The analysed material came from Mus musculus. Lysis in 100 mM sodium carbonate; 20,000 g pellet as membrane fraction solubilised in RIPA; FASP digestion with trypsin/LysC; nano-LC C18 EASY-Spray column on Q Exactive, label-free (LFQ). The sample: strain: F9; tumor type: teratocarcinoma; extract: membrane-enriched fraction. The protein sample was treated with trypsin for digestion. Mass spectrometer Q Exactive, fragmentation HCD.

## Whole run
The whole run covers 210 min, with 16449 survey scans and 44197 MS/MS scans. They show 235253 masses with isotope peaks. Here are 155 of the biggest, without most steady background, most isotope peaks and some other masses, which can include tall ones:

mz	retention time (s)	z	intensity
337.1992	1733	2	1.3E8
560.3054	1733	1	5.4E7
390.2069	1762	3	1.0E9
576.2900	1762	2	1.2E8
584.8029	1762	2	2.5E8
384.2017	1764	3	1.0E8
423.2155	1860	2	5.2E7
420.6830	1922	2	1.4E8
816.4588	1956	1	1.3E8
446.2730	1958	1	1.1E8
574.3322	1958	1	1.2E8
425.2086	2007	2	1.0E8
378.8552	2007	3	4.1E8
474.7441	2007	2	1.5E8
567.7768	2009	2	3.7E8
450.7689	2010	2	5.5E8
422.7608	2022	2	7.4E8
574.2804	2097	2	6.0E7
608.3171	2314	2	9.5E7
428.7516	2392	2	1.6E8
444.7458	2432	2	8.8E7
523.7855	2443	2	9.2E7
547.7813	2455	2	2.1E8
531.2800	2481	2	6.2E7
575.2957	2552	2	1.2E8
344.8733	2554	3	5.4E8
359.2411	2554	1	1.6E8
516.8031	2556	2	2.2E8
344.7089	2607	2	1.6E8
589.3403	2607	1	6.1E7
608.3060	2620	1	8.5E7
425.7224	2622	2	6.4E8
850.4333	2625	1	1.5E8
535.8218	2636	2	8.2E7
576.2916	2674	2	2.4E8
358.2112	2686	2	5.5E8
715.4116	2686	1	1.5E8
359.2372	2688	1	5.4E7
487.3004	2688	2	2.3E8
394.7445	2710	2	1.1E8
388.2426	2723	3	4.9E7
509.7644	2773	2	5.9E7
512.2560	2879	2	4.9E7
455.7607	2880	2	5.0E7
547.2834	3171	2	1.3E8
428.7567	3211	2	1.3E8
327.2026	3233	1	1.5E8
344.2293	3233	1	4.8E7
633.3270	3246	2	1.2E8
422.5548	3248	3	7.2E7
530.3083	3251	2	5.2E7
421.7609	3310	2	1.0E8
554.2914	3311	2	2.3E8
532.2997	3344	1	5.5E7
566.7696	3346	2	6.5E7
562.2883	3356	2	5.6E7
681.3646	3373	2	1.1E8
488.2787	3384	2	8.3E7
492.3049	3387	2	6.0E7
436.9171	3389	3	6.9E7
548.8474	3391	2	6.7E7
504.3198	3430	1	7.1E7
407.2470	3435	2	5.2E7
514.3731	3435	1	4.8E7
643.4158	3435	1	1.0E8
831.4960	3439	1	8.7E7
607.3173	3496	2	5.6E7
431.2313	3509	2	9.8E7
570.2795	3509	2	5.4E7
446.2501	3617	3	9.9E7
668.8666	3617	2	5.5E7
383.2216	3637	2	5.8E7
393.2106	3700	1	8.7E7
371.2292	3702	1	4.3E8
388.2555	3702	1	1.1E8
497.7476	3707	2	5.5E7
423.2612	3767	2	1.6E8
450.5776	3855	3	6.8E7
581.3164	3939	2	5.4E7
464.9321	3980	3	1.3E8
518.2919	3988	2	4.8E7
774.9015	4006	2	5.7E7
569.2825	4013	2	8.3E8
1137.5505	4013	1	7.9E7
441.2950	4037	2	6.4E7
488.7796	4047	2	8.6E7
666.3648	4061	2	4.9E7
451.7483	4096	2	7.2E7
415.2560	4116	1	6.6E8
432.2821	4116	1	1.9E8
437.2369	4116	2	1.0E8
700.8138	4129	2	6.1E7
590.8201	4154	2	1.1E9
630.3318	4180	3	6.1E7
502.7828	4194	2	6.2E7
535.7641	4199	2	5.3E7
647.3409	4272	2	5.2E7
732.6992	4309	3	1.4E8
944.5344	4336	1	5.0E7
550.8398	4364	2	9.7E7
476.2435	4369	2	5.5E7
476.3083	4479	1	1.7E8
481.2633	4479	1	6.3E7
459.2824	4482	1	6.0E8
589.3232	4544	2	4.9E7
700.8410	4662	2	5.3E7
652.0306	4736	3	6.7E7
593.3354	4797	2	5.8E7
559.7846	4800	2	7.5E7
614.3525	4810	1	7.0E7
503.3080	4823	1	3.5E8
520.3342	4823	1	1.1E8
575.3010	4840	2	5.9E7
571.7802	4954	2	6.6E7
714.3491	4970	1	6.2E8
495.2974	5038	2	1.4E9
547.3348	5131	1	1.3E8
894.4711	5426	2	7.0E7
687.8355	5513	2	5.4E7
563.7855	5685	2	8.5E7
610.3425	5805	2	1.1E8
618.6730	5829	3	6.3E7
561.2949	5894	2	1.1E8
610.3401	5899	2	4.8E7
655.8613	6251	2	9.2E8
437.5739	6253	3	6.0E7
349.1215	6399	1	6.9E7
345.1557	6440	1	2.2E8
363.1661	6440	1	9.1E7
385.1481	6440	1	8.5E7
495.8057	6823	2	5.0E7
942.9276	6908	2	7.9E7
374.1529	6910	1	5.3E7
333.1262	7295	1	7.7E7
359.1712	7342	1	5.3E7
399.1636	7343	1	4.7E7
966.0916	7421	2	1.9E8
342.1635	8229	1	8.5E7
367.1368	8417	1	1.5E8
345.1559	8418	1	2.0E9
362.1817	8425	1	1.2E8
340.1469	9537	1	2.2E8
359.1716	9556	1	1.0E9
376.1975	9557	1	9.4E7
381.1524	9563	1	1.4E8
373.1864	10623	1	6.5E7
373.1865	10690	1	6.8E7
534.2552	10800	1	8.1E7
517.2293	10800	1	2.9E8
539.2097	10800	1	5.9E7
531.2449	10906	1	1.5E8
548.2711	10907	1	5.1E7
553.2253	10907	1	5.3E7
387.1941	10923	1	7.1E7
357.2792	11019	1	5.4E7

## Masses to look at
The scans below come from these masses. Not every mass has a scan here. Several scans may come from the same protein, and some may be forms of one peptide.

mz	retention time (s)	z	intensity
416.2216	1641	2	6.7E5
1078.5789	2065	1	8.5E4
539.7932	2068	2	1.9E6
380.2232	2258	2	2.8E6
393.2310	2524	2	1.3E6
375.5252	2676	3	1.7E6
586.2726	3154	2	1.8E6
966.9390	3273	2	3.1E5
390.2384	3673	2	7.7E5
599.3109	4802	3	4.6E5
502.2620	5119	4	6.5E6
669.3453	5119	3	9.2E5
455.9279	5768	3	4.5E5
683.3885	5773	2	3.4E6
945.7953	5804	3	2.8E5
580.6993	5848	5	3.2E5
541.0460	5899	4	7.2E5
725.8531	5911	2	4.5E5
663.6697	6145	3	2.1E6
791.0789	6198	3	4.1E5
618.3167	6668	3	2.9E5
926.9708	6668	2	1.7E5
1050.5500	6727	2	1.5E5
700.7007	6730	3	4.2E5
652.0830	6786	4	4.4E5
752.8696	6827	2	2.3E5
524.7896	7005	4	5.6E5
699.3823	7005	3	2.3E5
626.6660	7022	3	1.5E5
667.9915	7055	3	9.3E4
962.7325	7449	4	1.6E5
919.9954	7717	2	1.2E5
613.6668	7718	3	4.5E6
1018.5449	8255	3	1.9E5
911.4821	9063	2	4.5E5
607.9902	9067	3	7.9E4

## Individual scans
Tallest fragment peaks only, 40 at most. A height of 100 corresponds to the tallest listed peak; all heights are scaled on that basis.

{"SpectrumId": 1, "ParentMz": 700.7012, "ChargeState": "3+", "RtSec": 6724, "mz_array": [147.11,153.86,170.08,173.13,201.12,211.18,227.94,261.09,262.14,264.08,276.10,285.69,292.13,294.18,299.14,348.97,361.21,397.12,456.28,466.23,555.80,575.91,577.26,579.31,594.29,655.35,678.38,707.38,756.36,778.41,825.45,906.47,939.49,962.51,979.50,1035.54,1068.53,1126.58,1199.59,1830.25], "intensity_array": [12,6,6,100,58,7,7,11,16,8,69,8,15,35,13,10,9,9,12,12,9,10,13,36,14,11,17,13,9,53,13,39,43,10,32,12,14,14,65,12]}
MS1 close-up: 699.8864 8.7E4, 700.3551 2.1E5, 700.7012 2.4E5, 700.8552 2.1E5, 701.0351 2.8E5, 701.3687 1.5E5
Annotation:
- y1+ +K, 147.11
- y2+ +F, 294.18
- y4+ +GD, 466.23
- y5+ +Q, 594.29
- y6+ +L, 707.38
- y7+ +A, 778.41
- y8+ +Q, 906.47
- y5-NH3+, 577.26
Peptide call: VGQGVSLVYYQQALQGDFK
Certainty: 90%
Next best: none in contention
Another precursor seems to contribute: TVMENFVAFVDK, 2+, precursor 700.35. Ions: b2+ 201.12, y2+ 262.14, y3+ 361.21, y5+ 579.31, y6+ 678.38, y7+ 825.45, y8+ 939.49, y9+ 1068.53

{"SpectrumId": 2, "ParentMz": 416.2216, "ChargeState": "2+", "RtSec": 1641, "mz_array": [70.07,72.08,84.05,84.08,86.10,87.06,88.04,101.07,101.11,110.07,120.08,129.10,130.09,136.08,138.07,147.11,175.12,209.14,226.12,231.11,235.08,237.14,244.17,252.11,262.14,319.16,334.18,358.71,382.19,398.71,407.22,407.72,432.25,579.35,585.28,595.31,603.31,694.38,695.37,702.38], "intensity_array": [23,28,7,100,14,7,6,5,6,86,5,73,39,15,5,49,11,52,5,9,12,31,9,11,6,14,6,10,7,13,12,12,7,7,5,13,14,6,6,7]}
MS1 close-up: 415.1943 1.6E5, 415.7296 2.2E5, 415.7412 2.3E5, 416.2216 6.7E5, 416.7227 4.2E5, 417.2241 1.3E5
Annotation:
- y1+ +K, 147.11
- y2+ +D, 262.14
- y3+ +G, 319.16
- y4+ +L, 432.25
- y5+ +Y, 595.31
- y6+ +V, 694.38
- b2+ +HV, 237.14
- y1-H2O+, 129.10
- y1-NH3+, 130.09
- b3-H2O+, 382.19
- a2+, 209.14
- precursor-H2O++, 407.22
- internal YLG, 334.18
- V immonium, 72.08
- K-NH3 immonium, 84.08
- L/I immonium, 86.10
- D immonium, 88.04
- K immonium, 101.11
- H immonium, 110.07
- Y immonium, 136.08
Peptide call: HVYLGDK
Certainty: 99%
Next best: none in contention

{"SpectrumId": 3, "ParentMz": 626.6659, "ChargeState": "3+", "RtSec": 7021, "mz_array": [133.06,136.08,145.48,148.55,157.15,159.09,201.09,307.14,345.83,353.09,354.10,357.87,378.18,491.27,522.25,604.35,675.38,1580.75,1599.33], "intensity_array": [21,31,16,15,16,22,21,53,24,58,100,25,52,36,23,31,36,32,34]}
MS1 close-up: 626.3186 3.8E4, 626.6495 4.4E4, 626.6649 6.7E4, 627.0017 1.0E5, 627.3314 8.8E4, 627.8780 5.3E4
Annotation:
- y2+ +C[Carbamidomethyl]K, 307.14
- y3+ +A, 378.18
- y4+ +L, 491.27
- y5+ +I, 604.35
- y6+ +A, 675.38
Peptide call: QEVTVIEFQEAILAC[Carbamidomethyl]K
Certainty: 90%
Next best: none in contention

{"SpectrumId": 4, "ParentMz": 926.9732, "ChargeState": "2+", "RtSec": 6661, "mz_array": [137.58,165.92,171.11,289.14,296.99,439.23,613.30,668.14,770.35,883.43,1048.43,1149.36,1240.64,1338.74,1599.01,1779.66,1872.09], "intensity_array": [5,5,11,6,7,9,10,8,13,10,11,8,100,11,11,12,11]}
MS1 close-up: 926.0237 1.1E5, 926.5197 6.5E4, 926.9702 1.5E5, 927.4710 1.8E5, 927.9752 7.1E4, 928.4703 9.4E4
Annotation:
- y3+ +TYR, 439.23
- y6+ +EAM, 770.35
- y7+ +I, 883.43
- y10+ +PFL, 1240.64
- b2+ +AV, 171.11
- b6+, 613.30
Peptide call: AVAENQPFLIEAMTYR
Certainty: 90%
Next best: none in contention

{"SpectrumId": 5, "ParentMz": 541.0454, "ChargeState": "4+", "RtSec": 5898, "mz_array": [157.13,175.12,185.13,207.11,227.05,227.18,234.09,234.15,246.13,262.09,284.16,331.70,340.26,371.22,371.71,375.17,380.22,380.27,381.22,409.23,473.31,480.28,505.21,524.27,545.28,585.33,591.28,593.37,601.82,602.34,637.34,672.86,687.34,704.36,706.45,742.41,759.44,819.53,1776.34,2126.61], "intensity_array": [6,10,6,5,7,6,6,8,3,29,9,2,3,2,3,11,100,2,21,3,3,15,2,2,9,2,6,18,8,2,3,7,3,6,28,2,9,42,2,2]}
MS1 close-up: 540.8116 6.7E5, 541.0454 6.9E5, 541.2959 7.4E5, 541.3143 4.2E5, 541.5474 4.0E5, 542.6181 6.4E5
Annotation:
- y1+ +R, 175.12
- y3+ +PH, 409.23
- y5++ +PR, 331.70
- y6+ +P, 759.44
- y6++, 380.22
- y9++ +QSD, 545.28
- y10++ +L, 601.82
- y11++ +A, 637.34
- y12++ +A, 672.86
- b2+ +IA, 185.13
- b6+, 704.36
- y6-NH3+, 742.41
- y6-NH3++, 371.71
- b5-NH3+, 524.27
- b6-NH3+, 687.34
- a2+, 157.13
Peptide call: IALENYLAALQSDPPRPHR
Certainty: 99%
Next best: none in contention

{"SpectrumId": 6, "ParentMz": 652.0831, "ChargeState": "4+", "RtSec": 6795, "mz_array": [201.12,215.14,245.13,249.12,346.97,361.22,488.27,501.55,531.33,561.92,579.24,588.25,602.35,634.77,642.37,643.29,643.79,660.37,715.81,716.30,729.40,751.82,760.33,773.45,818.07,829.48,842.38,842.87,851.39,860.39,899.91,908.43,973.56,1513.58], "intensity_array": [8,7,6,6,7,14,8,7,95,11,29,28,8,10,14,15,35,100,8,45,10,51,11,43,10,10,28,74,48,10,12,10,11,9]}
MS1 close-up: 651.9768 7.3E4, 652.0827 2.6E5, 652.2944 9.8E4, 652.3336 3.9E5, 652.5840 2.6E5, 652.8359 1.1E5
Annotation:
- y3+ +VSR, 361.22
- y5+ +GL, 531.33
- y6+ +E, 660.37
- y7+ +L, 773.45
- y9+ +SL, 973.56
- b17++, 760.33
- b19++ +LS, 860.39
- y2-NH3+, 245.13
- y6-H2O+, 642.37
- b16-H2O++, 715.81
- b16-NH3++, 716.30
- b17-NH3++, 751.82
- b19-H2O++, 851.39
- b20-NH3++, 908.43
- internal SL, 201.12
Peptide call: QGAAGHGGGSSLSHEDALSLLEGLVSR
Certainty: 90%
Next best: none in contention

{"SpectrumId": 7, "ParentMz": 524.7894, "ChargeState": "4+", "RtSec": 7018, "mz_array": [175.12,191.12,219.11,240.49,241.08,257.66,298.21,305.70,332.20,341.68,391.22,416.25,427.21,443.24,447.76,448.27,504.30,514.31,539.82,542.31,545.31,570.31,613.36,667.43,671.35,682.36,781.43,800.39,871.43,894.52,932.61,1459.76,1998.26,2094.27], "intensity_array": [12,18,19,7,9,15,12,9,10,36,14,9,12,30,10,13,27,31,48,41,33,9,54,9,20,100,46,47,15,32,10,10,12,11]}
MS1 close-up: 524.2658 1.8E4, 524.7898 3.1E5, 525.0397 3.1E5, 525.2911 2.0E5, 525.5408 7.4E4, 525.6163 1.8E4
Annotation:
- y1+ +R, 175.12
- y4+ +EIQ, 545.31
- y5+ +H, 682.36
- y5++, 341.68
- y6+ +V, 781.43
- y6++, 391.22
- y7+ +L, 894.52
- y7++, 447.76
- y8++ +L, 504.30
- y9++ +A, 539.82
- y10++ +F, 613.36
- b4+, 443.24
- b5+ +V, 542.31
- b6+ +E, 671.35
- b7+ +E, 800.39
- b8+ +A, 871.43
- b8-H2O++, 427.21
- a5+, 514.31
- internal AF-CO, 191.12
- internal AF, 219.11
- internal ALL, 298.21
- internal FAL, 332.20
Peptide call: TRQGVEEAFALLVHEIQR
Certainty: 99%
Next best: none in contention

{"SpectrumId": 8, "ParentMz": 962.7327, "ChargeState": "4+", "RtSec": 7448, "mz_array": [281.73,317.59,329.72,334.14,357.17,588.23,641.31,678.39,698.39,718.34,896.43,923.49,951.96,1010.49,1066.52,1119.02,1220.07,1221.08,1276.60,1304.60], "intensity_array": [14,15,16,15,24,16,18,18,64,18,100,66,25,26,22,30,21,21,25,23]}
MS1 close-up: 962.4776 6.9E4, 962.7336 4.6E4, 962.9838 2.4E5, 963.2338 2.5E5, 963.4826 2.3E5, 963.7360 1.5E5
Annotation:
- y7+, 698.39
- y17++, 896.43
- y19++ +VE, 1010.49
- y25++, 1304.60
- b3+ +LQD, 357.17
- y9-NH3+, 923.49
- y18-H2O++, 951.96
- y20-NH3++, 1066.52
Peptide call: LQDISELLATGVGLSDSEVEPDGEHNTTELPQAVAGR
Certainty: 60%
Next best: anything else (confidence 40%)

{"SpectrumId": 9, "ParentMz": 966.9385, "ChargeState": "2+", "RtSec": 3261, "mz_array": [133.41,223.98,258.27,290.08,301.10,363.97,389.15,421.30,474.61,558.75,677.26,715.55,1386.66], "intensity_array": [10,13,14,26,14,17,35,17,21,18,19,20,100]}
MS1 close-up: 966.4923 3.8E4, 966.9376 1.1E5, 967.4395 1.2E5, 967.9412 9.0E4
Annotation:
- y12+, 1386.66
- b2+ +C[Carbamidomethyl]E, 290.08
- b3+ +V, 389.15
Peptide call: C[Carbamidomethyl]EVSAPTEQGQNLQEDK
Certainty: 60%
Next best: anything else (confidence 40%)

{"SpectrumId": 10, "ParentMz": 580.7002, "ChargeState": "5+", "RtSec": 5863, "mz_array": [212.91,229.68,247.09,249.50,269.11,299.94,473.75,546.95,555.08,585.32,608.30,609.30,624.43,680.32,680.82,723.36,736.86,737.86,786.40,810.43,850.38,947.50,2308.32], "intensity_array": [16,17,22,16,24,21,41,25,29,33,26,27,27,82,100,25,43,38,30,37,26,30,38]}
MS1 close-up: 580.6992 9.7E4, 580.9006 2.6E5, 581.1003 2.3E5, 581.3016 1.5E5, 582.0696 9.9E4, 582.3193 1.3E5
Annotation:
- y5+, 585.32
- y7+ +PQ, 810.43
- y11++, 608.30
- b2+ +MH, 269.11
- b11++, 680.32
- b12++ +L, 736.86
- b13++ +V, 786.40
- b11++ 13C, 680.82
Peptide call: MHEQQFNHPPLLVLNSFGPQGMHIK
Certainty: 90%
Next best: none in contention

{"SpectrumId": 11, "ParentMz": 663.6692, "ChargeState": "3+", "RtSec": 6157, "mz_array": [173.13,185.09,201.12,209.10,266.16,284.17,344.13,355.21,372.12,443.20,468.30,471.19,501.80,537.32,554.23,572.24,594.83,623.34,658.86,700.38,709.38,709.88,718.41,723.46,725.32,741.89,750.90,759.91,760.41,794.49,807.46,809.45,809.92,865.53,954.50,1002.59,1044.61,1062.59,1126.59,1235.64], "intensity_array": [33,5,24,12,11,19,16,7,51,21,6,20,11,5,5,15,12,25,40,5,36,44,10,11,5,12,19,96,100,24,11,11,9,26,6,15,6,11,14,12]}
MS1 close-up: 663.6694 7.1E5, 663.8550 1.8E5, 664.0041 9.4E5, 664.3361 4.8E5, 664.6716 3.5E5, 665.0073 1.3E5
Annotation:
- y2+ +HK, 284.17
- y3+ +A, 355.21
- y4+ +L, 468.30
- y7+ +AAL, 723.46
- y8+ +A, 794.49
- y9+ +A, 865.53
- y10+ +H, 1002.59
- y10++, 501.80
- y11++ +A, 537.32
- y12++ +D, 594.83
- y13++ +G, 623.34
- y14++ +A, 658.86
- y15++ +T, 709.38
- y16++ +T, 759.91
- y17++ +V, 809.45
- b3+ +C[Pyro-carbamidomethyl]DL, 372.12
- b4+ +V, 471.19
- b5+ +T, 572.24
- y2-H2O+, 266.16
- y15-H2O++, 700.38
- y16-H2O++, 750.90
- b5-H2O+, 554.23
- a3+, 344.13
- a4+, 443.20
- internal VT-CO, 173.13
- internal VT, 201.12
- internal AH, 209.10
- y15++ 13C, 709.88
- y16++ 13C, 760.41
Peptide call: C[Pyro-carbamidomethyl]DLVTTAGDAHAAAALLAHK
Certainty: 70%
Next best: anything else (confidence 30%)

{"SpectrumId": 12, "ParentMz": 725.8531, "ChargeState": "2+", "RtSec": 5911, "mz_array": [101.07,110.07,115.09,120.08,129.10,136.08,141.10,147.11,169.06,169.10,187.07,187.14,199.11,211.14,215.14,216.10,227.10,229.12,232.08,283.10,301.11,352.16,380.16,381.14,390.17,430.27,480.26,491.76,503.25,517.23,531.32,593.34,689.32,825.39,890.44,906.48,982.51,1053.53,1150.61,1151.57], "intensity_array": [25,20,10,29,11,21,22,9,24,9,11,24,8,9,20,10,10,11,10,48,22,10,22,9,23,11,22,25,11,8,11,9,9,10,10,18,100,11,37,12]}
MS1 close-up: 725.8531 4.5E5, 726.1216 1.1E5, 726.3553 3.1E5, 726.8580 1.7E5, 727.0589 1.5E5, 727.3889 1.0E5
Annotation:
- y1+ +K, 147.11
- y3+ +WF, 480.26
- y4+ +I, 593.34
- y7+ +PEY, 982.51
- y7++, 491.76
- y8+ +A, 1053.53
- b2+ +EG, 187.07
- b3+ +N, 301.11
- y1-H2O+, 129.10
- b2-H2O+, 169.06
- b3-H2O+, 283.10
- b4-H2O+, 380.16
- b4-NH3+, 381.14
- internal PA-CO, 141.10
- internal PA, 169.10
- internal PE-CO, 199.11
- internal PE, 227.10
- internal PEY, 390.17
- internal PEYI, 503.25
- F immonium, 120.08
- Y immonium, 136.08
Peptide call: EGNPAPEYIWFK
Certainty: 90%
Next best: none in contention

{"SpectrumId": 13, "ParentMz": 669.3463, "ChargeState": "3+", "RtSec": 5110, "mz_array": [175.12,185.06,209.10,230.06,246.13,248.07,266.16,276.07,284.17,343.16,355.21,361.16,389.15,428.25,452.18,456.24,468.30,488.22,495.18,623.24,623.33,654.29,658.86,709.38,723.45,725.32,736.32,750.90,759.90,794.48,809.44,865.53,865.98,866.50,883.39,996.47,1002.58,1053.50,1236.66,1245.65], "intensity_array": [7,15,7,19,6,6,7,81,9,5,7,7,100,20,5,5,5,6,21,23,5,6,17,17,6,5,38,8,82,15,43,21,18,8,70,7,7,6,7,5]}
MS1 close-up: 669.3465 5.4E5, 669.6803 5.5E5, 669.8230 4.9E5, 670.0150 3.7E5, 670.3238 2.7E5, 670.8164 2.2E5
Annotation:
- y2+ +HK, 284.17
- y3+ +A, 355.21
- y4+ +L, 468.30
- y7+ +AAL, 723.45
- y8+ +A, 794.48
- y9+ +A, 865.53
- y10+ +H, 1002.58
- y13+ +GDA, 1245.65
- y13++, 623.33
- y14++ +A, 658.86
- y15++ +T, 709.38
- y16++ +T, 759.90
- y17++ +V, 809.44
- y18++ +L, 865.98
- b2+ +C[Carbamidomethyl]D, 276.07
- b3+ +L, 389.15
- b4+ +V, 488.22
- y2-H2O+, 266.16
- y16-H2O++, 750.90
- a2+, 248.07
- a3+, 361.16
- internal AH, 209.10
Peptide call: C[Carbamidomethyl]DLVTTAGDAHAAAALLAHK
Certainty: 99%
Next best: none in contention
Another precursor seems to contribute: LGDGLFLQC[Carbamidomethyl]C[Carbamidomethyl]R, 2+, precursor 669.82. Ions: y1+ 175.12, b4+ 343.16, b5+ 456.24, y3+ 495.18, y4+ 623.24, y5+ 736.32, y6+ 883.39, y8+ 1053.50

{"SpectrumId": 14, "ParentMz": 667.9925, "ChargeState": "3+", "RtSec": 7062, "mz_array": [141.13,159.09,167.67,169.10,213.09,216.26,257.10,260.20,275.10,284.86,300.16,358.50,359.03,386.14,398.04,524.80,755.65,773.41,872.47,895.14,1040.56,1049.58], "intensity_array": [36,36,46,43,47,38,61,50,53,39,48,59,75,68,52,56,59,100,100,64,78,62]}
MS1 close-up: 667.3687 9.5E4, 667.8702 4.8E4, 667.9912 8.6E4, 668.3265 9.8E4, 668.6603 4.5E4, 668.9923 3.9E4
Annotation:
- y2+ +IK, 260.20
- y7+, 773.41
- y8+ +V, 872.47
- y10+ +PA, 1040.56
- b2+ +[Acetyl]-MT, 275.10
- b2-H2O+, 257.10
- b3-H2O+, 386.14
- internal PA, 169.10
- internal VAE, 300.16
- W immonium, 159.09
Peptide call: [Acetyl]-MTEWEAATPAVAETPDIK
Certainty: 90%
Next best: none in contention

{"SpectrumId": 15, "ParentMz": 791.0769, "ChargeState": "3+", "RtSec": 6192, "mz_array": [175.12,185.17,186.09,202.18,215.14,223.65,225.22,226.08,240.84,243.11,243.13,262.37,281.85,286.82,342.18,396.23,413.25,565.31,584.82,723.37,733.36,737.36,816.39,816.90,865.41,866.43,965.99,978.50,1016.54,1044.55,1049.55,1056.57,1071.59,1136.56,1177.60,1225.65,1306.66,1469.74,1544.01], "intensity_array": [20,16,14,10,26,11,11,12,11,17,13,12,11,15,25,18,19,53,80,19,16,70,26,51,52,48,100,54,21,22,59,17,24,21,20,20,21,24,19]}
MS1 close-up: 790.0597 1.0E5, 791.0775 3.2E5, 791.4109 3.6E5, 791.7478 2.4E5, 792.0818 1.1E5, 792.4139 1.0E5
Relative to scan 1, the neutral mass is about 271.13 Da heavier. Moved by the same mass: scan 1's y2+ to 565.31 (y4+ here), y4+ to 737.36 (y6+ here), y5+ to 865.41 (y7+ here), y6+ to 978.50 (y8+ here), y7+ to 1049.55 (y9+ here).
Annotation:
- y1+ +R, 175.12
- y4+ +FKD, 565.31
- y6+ +GD, 737.36
- y7+ +Q, 865.41
- y8+ +L, 978.50
- y9+ +A, 1049.55
- y10+ +Q, 1177.60
- y13++ +YYQ, 816.39
- y16++ +SLV, 965.99
- y20++, 1136.56
- b4+, 342.18
- internal GQ, 186.09
- internal GQG, 243.11
- y13++ 13C, 816.90
Peptide call: VGQGVSLVYYQQALQGDFKDR
Certainty: 99%
Next best: none in contention

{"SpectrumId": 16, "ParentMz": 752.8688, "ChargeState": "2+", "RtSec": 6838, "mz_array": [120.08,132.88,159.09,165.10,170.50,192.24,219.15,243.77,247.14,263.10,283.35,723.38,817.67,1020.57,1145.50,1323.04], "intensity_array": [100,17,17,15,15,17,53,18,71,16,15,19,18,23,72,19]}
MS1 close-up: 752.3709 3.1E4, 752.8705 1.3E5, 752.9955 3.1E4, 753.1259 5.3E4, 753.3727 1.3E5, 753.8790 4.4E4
Annotation:
- y9+, 1145.50
- b2+ +VF, 247.14
- b6+, 723.38
- a2+, 219.15
- internal FD, 263.10
- F immonium, 120.08
Peptide call: VFLFDTQNFMSR
Certainty: 90%
Next best: none in contention

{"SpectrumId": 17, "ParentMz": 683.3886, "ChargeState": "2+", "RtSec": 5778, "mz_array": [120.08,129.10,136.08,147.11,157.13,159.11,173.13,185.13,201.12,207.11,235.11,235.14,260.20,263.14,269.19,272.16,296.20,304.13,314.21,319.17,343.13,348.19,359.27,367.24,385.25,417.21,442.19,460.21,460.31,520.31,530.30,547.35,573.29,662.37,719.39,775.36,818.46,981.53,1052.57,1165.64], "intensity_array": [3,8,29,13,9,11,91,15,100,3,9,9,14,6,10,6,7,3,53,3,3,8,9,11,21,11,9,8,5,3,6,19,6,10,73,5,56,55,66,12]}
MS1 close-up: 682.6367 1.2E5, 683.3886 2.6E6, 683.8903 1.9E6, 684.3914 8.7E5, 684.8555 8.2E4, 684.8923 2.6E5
Annotation:
- y1+ +K, 147.11
- y2+ +L, 260.20
- y3+ +V, 359.27
- y4+ +T, 460.31
- y5+ +S, 547.35
- y6+ +D, 662.37
- y7+ +G, 719.39
- y8+ +V, 818.46
- y9+ +Y, 981.53
- y10+ +A, 1052.57
- y11+ +I, 1165.64
- b2+ +SL, 201.12
- b3+ +I, 314.21
- b4+ +A, 385.25
- y1-H2O+, 129.10
- b3-H2O+, 296.20
- b4-H2O+, 367.24
- b5-H2O+, 530.30
- a2+, 173.13
- internal IA-CO, 157.13
- internal IA, 185.13
- internal AY-CO, 207.11
- internal AY, 235.11
- internal YV-CO, 235.14
- internal YV, 263.14
- internal IAY, 348.19
- Y immonium, 136.08
Peptide call: SLIAYVGDSTVLK
Certainty: 99%
Next best: none in contention

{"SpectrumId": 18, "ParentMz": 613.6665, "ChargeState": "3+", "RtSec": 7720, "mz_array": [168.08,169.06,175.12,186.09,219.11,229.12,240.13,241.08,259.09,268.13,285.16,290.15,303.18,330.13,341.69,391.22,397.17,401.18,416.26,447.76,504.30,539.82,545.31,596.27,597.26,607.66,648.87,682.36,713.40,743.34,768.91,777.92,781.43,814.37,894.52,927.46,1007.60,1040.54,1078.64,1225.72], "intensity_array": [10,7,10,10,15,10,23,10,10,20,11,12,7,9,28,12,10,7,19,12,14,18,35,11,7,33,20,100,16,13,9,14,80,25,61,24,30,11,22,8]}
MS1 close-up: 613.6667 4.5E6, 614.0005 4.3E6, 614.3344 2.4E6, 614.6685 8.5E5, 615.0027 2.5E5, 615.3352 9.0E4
Relative to scan 7, the neutral mass is about 257.15 Da lighter. Recurring here: that scan's y5+, y5++, y6+, y6++, y7+, y7++, y8++ and y9++. Moved by the same mass: scan 7's b4+ to 186.09 (b2+ here), b5+ to 285.16 (b3+ here).
Annotation:
- y1+ +R, 175.12
- y2+ +Q, 303.18
- y3+ +I, 416.26
- y4+ +E, 545.31
- y5+ +H, 682.36
- y5++, 341.69
- y6+ +V, 781.43
- y6++, 391.22
- y7+ +L, 894.52
- y7++, 447.76
- y8+ +L, 1007.60
- y8++, 504.30
- y9+ +A, 1078.64
- y9++, 539.82
- y10+ +F, 1225.72
- y11++ +A, 648.87
- y12++ +E, 713.40
- y13++ +E, 777.92
- b2+ +QG, 186.09
- b3+ +V, 285.16
- b14++, 768.91
- b2-H2O+, 168.08
- b2-NH3+, 169.06
- b3-NH3+, 268.13
- b4-NH3+, 397.17
- b6-H2O+, 596.27
- b7-H2O+, 743.34
- b8-H2O+, 814.37
- b9-H2O+, 927.46
- b10-H2O+, 1040.54
- precursor-H2O+++, 607.66
- internal AF, 219.11
- internal VE, 229.12
- internal EE-H2O, 241.08
- internal EE, 259.09
- internal AFA, 290.15
- internal EEA, 330.13
Peptide call: QGVEEAFALLVHEIQR
Certainty: 99%
Next best: none in contention

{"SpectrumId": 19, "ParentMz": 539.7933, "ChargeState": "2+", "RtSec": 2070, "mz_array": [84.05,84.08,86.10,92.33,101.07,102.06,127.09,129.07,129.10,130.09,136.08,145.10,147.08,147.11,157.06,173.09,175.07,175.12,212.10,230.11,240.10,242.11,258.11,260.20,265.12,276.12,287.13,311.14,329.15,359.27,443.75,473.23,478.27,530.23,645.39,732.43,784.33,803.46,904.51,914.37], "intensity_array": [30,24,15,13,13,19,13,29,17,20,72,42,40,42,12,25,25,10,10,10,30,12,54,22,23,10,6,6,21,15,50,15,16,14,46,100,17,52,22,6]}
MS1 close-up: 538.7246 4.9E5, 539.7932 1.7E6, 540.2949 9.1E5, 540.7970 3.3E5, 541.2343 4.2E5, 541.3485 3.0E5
Annotation:
- y1+ +K, 147.11
- y2+ +L, 260.20
- y3+ +V, 359.27
- y6+ +GTQ, 645.39
- y7+ +S, 732.43
- y8+ +A, 803.46
- y9+ +T, 904.51
- b2+ +SS, 175.07
- b3+ +T, 276.12
- y1-H2O+, 129.10
- y1-NH3+, 130.09
- y9-H2O++, 443.75
- b2-H2O+, 157.06
- b3-H2O+, 258.11
- b4-H2O+, 329.15
- a2+, 147.08
- internal TA-CO, 145.10
- internal TA, 173.09
- internal TQ-H2O, 212.10
- internal TQ, 230.11
- internal GTQ, 287.13
- Q-NH3 immonium, 84.05
- K-NH3 immonium, 84.08
- L/I immonium, 86.10
- Q immonium, 101.07
Peptide call: SSTASGTQVLK
Certainty: 99%
Next best: none in contention

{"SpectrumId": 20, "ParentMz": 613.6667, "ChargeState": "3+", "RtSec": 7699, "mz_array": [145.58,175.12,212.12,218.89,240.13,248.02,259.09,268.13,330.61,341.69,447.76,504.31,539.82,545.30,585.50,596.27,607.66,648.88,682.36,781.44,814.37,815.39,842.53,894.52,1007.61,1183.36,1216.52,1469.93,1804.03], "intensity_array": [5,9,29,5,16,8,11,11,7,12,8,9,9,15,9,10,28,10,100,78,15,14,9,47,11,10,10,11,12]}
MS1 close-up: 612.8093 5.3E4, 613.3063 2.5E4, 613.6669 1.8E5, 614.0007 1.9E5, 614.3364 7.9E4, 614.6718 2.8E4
The same precursor as scan 18 and at about the same time. The peaks in common include scan 18's y5++, y6+, y7+, y7++, y8+, y8++, y9++ and y11++.
Annotation:
- y1+ +R, 175.12
- y4+ +EIQ, 545.30
- y5+ +H, 682.36
- y5++, 341.69
- y6+ +V, 781.44
- y7+ +L, 894.52
- y7++, 447.76
- y8+ +L, 1007.61
- y8++, 504.31
- y9++ +A, 539.82
- y11++ +AF, 648.88
- b3-NH3+, 268.13
- b6-H2O+, 596.27
- b8-H2O+, 814.37
- precursor-H2O+++, 607.66
- internal EE, 259.09
Peptide call: QGVEEAFALLVHEIQR
Certainty: 99%
Next best: none in contention

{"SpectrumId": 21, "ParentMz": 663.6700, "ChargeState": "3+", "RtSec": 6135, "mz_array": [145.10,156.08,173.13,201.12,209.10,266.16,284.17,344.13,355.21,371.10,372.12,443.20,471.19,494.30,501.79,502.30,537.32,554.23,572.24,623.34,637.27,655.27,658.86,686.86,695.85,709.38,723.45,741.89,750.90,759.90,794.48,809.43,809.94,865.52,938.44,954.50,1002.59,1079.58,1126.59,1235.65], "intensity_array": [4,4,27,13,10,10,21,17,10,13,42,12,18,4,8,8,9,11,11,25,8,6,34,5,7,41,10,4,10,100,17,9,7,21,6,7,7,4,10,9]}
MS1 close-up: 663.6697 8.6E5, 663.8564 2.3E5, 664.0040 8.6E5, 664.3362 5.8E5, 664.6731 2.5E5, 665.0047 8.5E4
Compared with scan 13, the neutral mass is about 17.03 Da lighter. The peaks in common include that scan's y8+, y9+, y10+, y13++, y14++, y15++, y16++ and y17++. Moved by the same mass: scan 13's b3+ to 372.12, b4+ to 471.19.
Annotation:
- y2+ +HK, 284.17
- y3+ +A, 355.21
- y7+, 723.45
- y8+ +A, 794.48
- y9+ +A, 865.52
- y10+ +H, 1002.59
- y10++, 501.79
- y11++ +A, 537.32
- y13++ +GD, 623.34
- y14++ +A, 658.86
- y15++ +T, 709.38
- y16++ +T, 759.90
- y17++ +V, 809.43
- b3+ +C[Pyro-carbamidomethyl]DL, 372.12
- b4+ +V, 471.19
- b5+ +T, 572.24
- y2-H2O+, 266.16
- y16-H2O++, 750.90
- b5-H2O+, 554.23
- b6-H2O+, 655.27
- a3+, 344.13
- a4+, 443.20
- internal VT-CO, 173.13
- internal VT, 201.12
- internal AH, 209.10
- y10++ 13C, 502.30
Peptide call: C[Pyro-carbamidomethyl]DLVTTAGDAHAAAALLAHK
Certainty: 70%
Next best: anything else (confidence 30%)

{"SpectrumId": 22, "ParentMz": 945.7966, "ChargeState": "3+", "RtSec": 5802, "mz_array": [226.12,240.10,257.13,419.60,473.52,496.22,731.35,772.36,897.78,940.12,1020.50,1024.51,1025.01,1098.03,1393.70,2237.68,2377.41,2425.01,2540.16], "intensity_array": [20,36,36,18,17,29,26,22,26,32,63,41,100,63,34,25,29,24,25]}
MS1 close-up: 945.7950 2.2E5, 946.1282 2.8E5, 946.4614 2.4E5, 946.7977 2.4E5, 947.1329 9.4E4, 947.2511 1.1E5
Annotation:
- y10+, 1020.50
- y19++, 1024.51
- y20++ +F, 1098.03
- b2+ +QQ, 257.13
- b2-NH3+, 240.10
- b4-NH3+, 496.22
- precursor-NH3+++, 940.12
- internal PQ, 226.12
- y19++ 13C, 1025.01
Peptide call: QQQQQFPSLDDKPQFPGASAEFVDK
Certainty: 60%
Next best: anything else (confidence 40%)

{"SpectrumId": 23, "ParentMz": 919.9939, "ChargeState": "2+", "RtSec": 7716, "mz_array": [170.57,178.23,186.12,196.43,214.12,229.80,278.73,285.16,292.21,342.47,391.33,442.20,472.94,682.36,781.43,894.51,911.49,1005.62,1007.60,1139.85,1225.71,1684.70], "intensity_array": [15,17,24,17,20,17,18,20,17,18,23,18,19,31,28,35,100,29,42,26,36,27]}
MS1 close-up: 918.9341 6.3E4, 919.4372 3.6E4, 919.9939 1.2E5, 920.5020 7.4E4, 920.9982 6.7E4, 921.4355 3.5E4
Same neutral mass as scan 18, in a different charge state and at about the same time. Shared peaks include scan 18's b3+, y5+, y6+, y7+, y8+ and y10+.
Annotation:
- y5+, 682.36
- y6+ +V, 781.43
- y7+ +L, 894.51
- y8+ +L, 1007.60
- y10+ +FA, 1225.71
- b3+ +QGV, 285.16
- precursor-NH3++, 911.49
Peptide call: QGVEEAFALLVHEIQR
Certainty: 90%
Next best: none in contention

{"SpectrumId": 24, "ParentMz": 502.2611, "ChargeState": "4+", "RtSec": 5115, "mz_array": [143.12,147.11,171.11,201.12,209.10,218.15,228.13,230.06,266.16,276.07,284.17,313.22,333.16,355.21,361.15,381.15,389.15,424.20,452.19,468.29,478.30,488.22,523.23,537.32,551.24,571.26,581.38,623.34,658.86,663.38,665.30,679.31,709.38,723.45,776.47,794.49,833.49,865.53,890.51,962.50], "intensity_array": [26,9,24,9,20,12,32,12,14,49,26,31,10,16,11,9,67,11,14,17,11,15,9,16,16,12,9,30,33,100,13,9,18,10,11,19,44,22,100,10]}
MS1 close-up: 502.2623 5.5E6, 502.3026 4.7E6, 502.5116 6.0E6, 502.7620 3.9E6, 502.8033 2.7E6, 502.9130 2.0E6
Same neutral mass as scan 13, at another charge and at about the same time. Shared peaks include scan 13's y3+, y4+, y7+, y8+, y9+, y13++, y14++ and y15++.
Annotation:
- y1+ +K, 147.11
- y2+ +H, 284.17
- y3+ +A, 355.21
- y4+ +L, 468.29
- y5+ +L, 581.38
- y7+ +AA, 723.45
- y8+ +A, 794.49
- y9+ +A, 865.53
- y11++ +AH, 537.32
- y13++ +GD, 623.34
- y14++ +A, 658.86
- y15++ +T, 709.38
- b2+ +C[Carbamidomethyl]D, 276.07
- b3+ +L, 389.15
- b4+ +V, 488.22
- b11++, 571.26
- y2-H2O+, 266.16
- a3+, 361.15
- internal VT, 201.12
- internal AH, 209.10
- internal GDAH, 381.15
Peptide call: C[Carbamidomethyl]DLVTTAGDAHAAAALLAHK
Certainty: 99%
Next best: none in contention

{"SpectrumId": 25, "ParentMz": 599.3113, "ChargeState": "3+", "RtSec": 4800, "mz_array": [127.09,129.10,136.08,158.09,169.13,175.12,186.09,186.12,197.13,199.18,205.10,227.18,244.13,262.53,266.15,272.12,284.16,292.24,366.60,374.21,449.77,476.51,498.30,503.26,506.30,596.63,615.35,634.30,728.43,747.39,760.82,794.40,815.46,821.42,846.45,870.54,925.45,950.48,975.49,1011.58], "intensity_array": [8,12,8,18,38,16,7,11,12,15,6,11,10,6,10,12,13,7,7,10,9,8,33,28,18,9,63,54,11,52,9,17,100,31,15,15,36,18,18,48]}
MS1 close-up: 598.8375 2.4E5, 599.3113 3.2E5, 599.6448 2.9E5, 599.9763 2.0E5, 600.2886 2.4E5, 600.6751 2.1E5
Annotation:
- y1+ +R, 175.12
- y3+ +QA, 374.21
- y4+ +E, 503.26
- y5+ +M, 634.30
- y6+ +I, 747.39
- y7+ +V, 846.45
- y8+ +E, 975.49
- b8+, 821.42
- b9+ +E, 950.48
- y1-NH3+, 158.09
- a2+, 127.09
Peptide call: GPDGRPLQEVIMEQAR
Certainty: 90%
Next best: none in contention

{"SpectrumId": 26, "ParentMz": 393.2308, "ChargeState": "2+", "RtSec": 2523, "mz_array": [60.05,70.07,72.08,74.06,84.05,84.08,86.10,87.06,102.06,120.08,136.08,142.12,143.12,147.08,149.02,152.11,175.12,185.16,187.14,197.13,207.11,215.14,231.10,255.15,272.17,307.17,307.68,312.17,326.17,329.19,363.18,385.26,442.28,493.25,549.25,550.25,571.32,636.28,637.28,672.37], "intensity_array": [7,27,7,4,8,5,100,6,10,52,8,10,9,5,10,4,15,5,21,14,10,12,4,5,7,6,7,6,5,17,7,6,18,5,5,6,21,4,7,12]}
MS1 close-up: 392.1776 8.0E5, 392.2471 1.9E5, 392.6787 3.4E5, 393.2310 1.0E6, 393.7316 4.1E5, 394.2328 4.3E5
Annotation:
- y1+ +R, 175.12
- y2+ +P, 272.17
- y3+ +G, 329.19
- y4+ +I, 442.28
- y5+ +E, 571.32
- y6+ +T, 672.37
- b2+ +LT, 215.14
- y2-NH3+, 255.15
- y3-NH3+, 312.17
- b2-H2O+, 197.13
- b3-H2O+, 326.17
- a2+, 187.14
- internal TE, 231.10
- P immonium, 70.07
- T immonium, 74.06
- E-H2O immonium, 84.05
- L/I immonium, 86.10
- E immonium, 102.06
Peptide call: LTEIGPR
Certainty: 99%
Next best: none in contention

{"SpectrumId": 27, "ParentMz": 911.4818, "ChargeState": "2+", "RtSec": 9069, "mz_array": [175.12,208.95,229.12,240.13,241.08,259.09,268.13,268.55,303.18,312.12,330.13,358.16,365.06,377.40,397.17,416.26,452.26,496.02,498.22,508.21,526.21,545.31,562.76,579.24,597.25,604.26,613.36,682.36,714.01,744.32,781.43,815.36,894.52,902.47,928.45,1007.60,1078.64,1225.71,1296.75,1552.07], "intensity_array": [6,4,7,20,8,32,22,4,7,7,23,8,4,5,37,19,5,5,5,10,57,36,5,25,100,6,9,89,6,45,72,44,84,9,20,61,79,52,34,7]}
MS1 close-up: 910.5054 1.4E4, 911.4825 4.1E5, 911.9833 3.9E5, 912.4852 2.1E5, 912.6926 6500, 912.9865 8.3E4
Compared with scan 23, the neutral mass is about 17.02 Da lighter. Recurring here: scan 23's y5+, y6+, y7+, y8+ and y10+. Moved by the same mass: that scan's b3+ to 268.13.
Annotation:
- y1+ +R, 175.12
- y2+ +Q, 303.18
- y3+ +I, 416.26
- y4+ +E, 545.31
- y5+ +H, 682.36
- y6+ +V, 781.43
- y7+ +L, 894.52
- y8+ +L, 1007.60
- y9+ +A, 1078.64
- y10+ +F, 1225.71
- y10++, 613.36
- y11+ +A, 1296.75
- b3+ +[Gln->pyro-Glu]-QGV, 268.13
- b4+ +E, 397.17
- b5+ +E, 526.21
- b6+ +A, 597.25
- b7+ +F, 744.32
- b8+ +A, 815.36
- b9+ +L, 928.45
- b5-H2O+, 508.21
- b6-H2O+, 579.24
- a3+, 240.13
- a5+, 498.22
- precursor-H2O++, 902.47
- internal VE, 229.12
- internal EE-H2O, 241.08
- internal EE, 259.09
- internal EEA-H2O, 312.12
- internal EEA, 330.13
- internal VEE, 358.16
Peptide call: [Gln->pyro-Glu]-QGVEEAFALLVHEIQR
Certainty: 99%
Next best: none in contention

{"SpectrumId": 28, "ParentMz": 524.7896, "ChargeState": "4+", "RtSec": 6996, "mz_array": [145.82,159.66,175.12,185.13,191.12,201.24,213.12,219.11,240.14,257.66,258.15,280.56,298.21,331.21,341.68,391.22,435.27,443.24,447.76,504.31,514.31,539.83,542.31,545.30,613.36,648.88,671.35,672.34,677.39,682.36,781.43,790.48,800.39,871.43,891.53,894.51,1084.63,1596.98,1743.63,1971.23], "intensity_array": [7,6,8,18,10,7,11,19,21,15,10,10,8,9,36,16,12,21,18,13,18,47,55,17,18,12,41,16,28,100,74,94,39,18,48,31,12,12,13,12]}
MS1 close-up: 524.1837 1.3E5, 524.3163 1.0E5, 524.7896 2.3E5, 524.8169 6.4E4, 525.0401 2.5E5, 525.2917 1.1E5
Same precursor as scan 7 and at about the same time. Shared peaks include scan 7's y5++, y6+, y6++, y7+, y7++, y8++, y9++ and y10++.
Annotation:
- y1+ +R, 175.12
- y4+ +EIQ, 545.30
- y5+ +H, 682.36
- y5++, 341.68
- y6+ +V, 781.43
- y6++, 391.22
- y7+ +L, 894.51
- y7++, 447.76
- y8++ +L, 504.31
- y9++ +A, 539.83
- y10++ +F, 613.36
- y11++ +A, 648.88
- b4+, 443.24
- b5+ +V, 542.31
- b6+ +E, 671.35
- b7+ +E, 800.39
- b8+ +A, 871.43
- a5+, 514.31
- internal AL, 185.13
- internal AF-CO, 191.12
- internal AF, 219.11
- internal ALL, 298.21
Peptide call: TRQGVEEAFALLVHEIQR
Certainty: 99%
Next best: none in contention

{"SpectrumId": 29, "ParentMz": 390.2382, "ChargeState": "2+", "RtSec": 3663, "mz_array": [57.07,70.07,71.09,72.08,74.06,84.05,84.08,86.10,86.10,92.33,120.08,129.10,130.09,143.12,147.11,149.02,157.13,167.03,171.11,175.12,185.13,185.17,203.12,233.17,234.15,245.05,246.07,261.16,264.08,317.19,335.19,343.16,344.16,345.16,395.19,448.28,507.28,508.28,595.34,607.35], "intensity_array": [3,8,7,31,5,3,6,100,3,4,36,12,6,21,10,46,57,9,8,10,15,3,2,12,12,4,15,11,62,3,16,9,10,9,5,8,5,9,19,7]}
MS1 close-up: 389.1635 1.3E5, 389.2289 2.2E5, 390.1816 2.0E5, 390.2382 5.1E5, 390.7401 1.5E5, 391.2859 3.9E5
Annotation:
- y1+ +K, 147.11
- y2+ +S, 234.15
- y3+ +T, 335.19
- y4+ +L, 448.28
- y5+ +F, 595.34
- b2+ +AL, 185.13
- y1-H2O+, 129.10
- y1-NH3+, 130.09
- a2+, 157.13
- internal LF-CO, 233.17
- internal LF, 261.16
- T immonium, 74.06
- K-NH3 immonium, 84.08
- L/I immonium, 86.10
- F immonium, 120.08
Peptide call: ALFLTSK
Certainty: 99%
Next best: none in contention

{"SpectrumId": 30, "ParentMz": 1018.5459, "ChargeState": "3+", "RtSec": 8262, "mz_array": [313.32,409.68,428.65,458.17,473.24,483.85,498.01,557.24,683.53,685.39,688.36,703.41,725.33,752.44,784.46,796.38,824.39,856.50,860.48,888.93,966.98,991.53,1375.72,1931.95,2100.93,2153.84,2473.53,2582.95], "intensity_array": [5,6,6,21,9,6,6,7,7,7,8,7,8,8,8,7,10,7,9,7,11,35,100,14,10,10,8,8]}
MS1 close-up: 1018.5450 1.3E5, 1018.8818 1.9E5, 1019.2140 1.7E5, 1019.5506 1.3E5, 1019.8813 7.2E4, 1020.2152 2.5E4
Annotation:
- y8+, 860.48
- y9+ +M, 991.53
- y13+, 1375.72
- y13++, 688.36
- y18+, 1931.95
- b4+, 473.24
- b6+ +VL, 685.39
- b7+ +V, 784.46
- internal PAC[Carbamidomethyl]E, 458.17
- internal PAC[Carbamidomethyl]EV, 557.24
Peptide call: VMLEVLVAPAVPAC[Carbamidomethyl]EVPTSVMTGSVVELR
Certainty: 90%
Next best: none in contention

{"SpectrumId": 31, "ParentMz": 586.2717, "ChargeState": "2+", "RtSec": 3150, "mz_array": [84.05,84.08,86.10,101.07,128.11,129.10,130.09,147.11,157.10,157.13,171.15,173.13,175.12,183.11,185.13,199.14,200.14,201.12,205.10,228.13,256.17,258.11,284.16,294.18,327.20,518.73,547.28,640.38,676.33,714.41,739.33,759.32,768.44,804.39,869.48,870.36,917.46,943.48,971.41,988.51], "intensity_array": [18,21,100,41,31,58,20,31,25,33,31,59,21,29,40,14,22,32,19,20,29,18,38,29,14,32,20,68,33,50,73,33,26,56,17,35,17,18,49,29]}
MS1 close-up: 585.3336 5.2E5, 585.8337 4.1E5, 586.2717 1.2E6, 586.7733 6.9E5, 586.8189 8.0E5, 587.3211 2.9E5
Annotation:
- y1+ +K, 147.11
- y2+ +F, 294.18
- y6+, 739.33
- y8+ +TM, 971.41
- b2+ +VT, 201.12
- y1-H2O+, 129.10
- y1-NH3+, 130.09
- b2-H2O+, 183.11
- b3-H2O+, 284.16
- a2+, 173.13
- E-H2O immonium, 84.05
- K-NH3 immonium, 84.08
Peptide call: VTTMSENDFK
Certainty: 99%
Next best: none in contention

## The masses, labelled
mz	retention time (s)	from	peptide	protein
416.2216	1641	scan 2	HVYLGDK	Itga5
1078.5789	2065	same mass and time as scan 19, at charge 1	SSTASGTQVLK	Itga5
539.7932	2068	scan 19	SSTASGTQVLK	Itga5
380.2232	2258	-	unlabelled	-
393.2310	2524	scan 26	LTEIGPR	Ppan
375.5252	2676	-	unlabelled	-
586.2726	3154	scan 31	VTTMSENDFK	Jam2
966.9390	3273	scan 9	C[Carbamidomethyl]EVSAPTEQGQNLQEDK (uncertain)	Jam2, if the peptide is right
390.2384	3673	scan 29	ALFLTSK	Itga5
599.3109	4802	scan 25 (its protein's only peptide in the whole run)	GPDGRPLQEVIMEQAR	Ndufaf1 (rests on one peptide)
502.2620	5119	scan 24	C[Carbamidomethyl]DLVTTAGDAHAAAALLAHK	Eras
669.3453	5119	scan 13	C[Carbamidomethyl]DLVTTAGDAHAAAALLAHK	Eras
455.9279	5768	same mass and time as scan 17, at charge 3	SLIAYVGDSTVLK	Emb
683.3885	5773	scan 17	SLIAYVGDSTVLK	Emb
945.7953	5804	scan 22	QQQQQFPSLDDKPQFPGASAEFVDK (uncertain)	Bckdha, if the peptide is right
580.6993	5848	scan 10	MHEQQFNHPPLLVLNSFGPQGMHIK	Ppan
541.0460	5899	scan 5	IALENYLAALQSDPPRPHR	Aplp2
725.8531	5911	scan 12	EGNPAPEYIWFK	Jam2
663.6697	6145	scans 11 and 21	C[Pyro-carbamidomethyl]DLVTTAGDAHAAAALLAHK (uncertain)	Eras, if the peptide is right
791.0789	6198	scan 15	VGQGVSLVYYQQALQGDFKDR	Jam2
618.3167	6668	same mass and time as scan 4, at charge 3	AVAENQPFLIEAMTYR	Bckdha
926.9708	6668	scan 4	AVAENQPFLIEAMTYR	Bckdha
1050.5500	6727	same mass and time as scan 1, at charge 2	VGQGVSLVYYQQALQGDFK	Jam2
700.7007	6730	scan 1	VGQGVSLVYYQQALQGDFK	Jam2
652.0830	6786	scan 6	QGAAGHGGGSSLSHEDALSLLEGLVSR	Sun2
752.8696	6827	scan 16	VFLFDTQNFMSR	Heatr1
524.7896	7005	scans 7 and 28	TRQGVEEAFALLVHEIQR	Eras
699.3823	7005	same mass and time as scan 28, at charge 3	TRQGVEEAFALLVHEIQR	Eras
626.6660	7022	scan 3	QEVTVIEFQEAILAC[Carbamidomethyl]K	Jam2
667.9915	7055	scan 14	[Acetyl]-MTEWEAATPAVAETPDIK	Rps5
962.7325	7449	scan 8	LQDISELLATGVGLSDSEVEPDGEHNTTELPQAVAGR (uncertain)	Ppan, if the peptide is right
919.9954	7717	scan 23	QGVEEAFALLVHEIQR	Eras
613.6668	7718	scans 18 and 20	QGVEEAFALLVHEIQR	Eras
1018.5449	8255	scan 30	VMLEVLVAPAVPAC[Carbamidomethyl]EVPTSVMTGSVVELR	Jam2
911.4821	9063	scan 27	[Gln->pyro-Glu]-QGVEEAFALLVHEIQR	Eras
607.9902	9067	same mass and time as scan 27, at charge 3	[Gln->pyro-Glu]-QGVEEAFALLVHEIQR	Eras

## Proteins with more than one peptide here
- Scans 1, 3, 12, 15, 30 and 31: 6 peptides of Junctional adhesion molecule B (Jam2, Q9JI59). These scans cover residues 37-52, 67-87, 127-155, 160-171 and 282-291 of its 298 residues. Scan 9 may belong here too.
- Scans 2, 19 and 29: 3 peptides of Integrin alpha-5 (Itga5, P11688). These scans cover residues 563-569, 668-674 and 904-914 of its 1053 residues.
- Scans 7, 13, 18, 20, 23, 24, 27 and 28: 3 peptides of GTPase ERas (Eras, Q7TN89). These scans cover residues 153-172 and 184-201 of its 227 residues. Scans 11 and 21 may belong here too.
- Scans 10 and 26: 2 peptides of Suppressor of SWI4 1 homolog (Ppan, Q91YU8). These scans cover residues 130-154 and 272-278 of its 470 residues. Scan 8 may belong here too.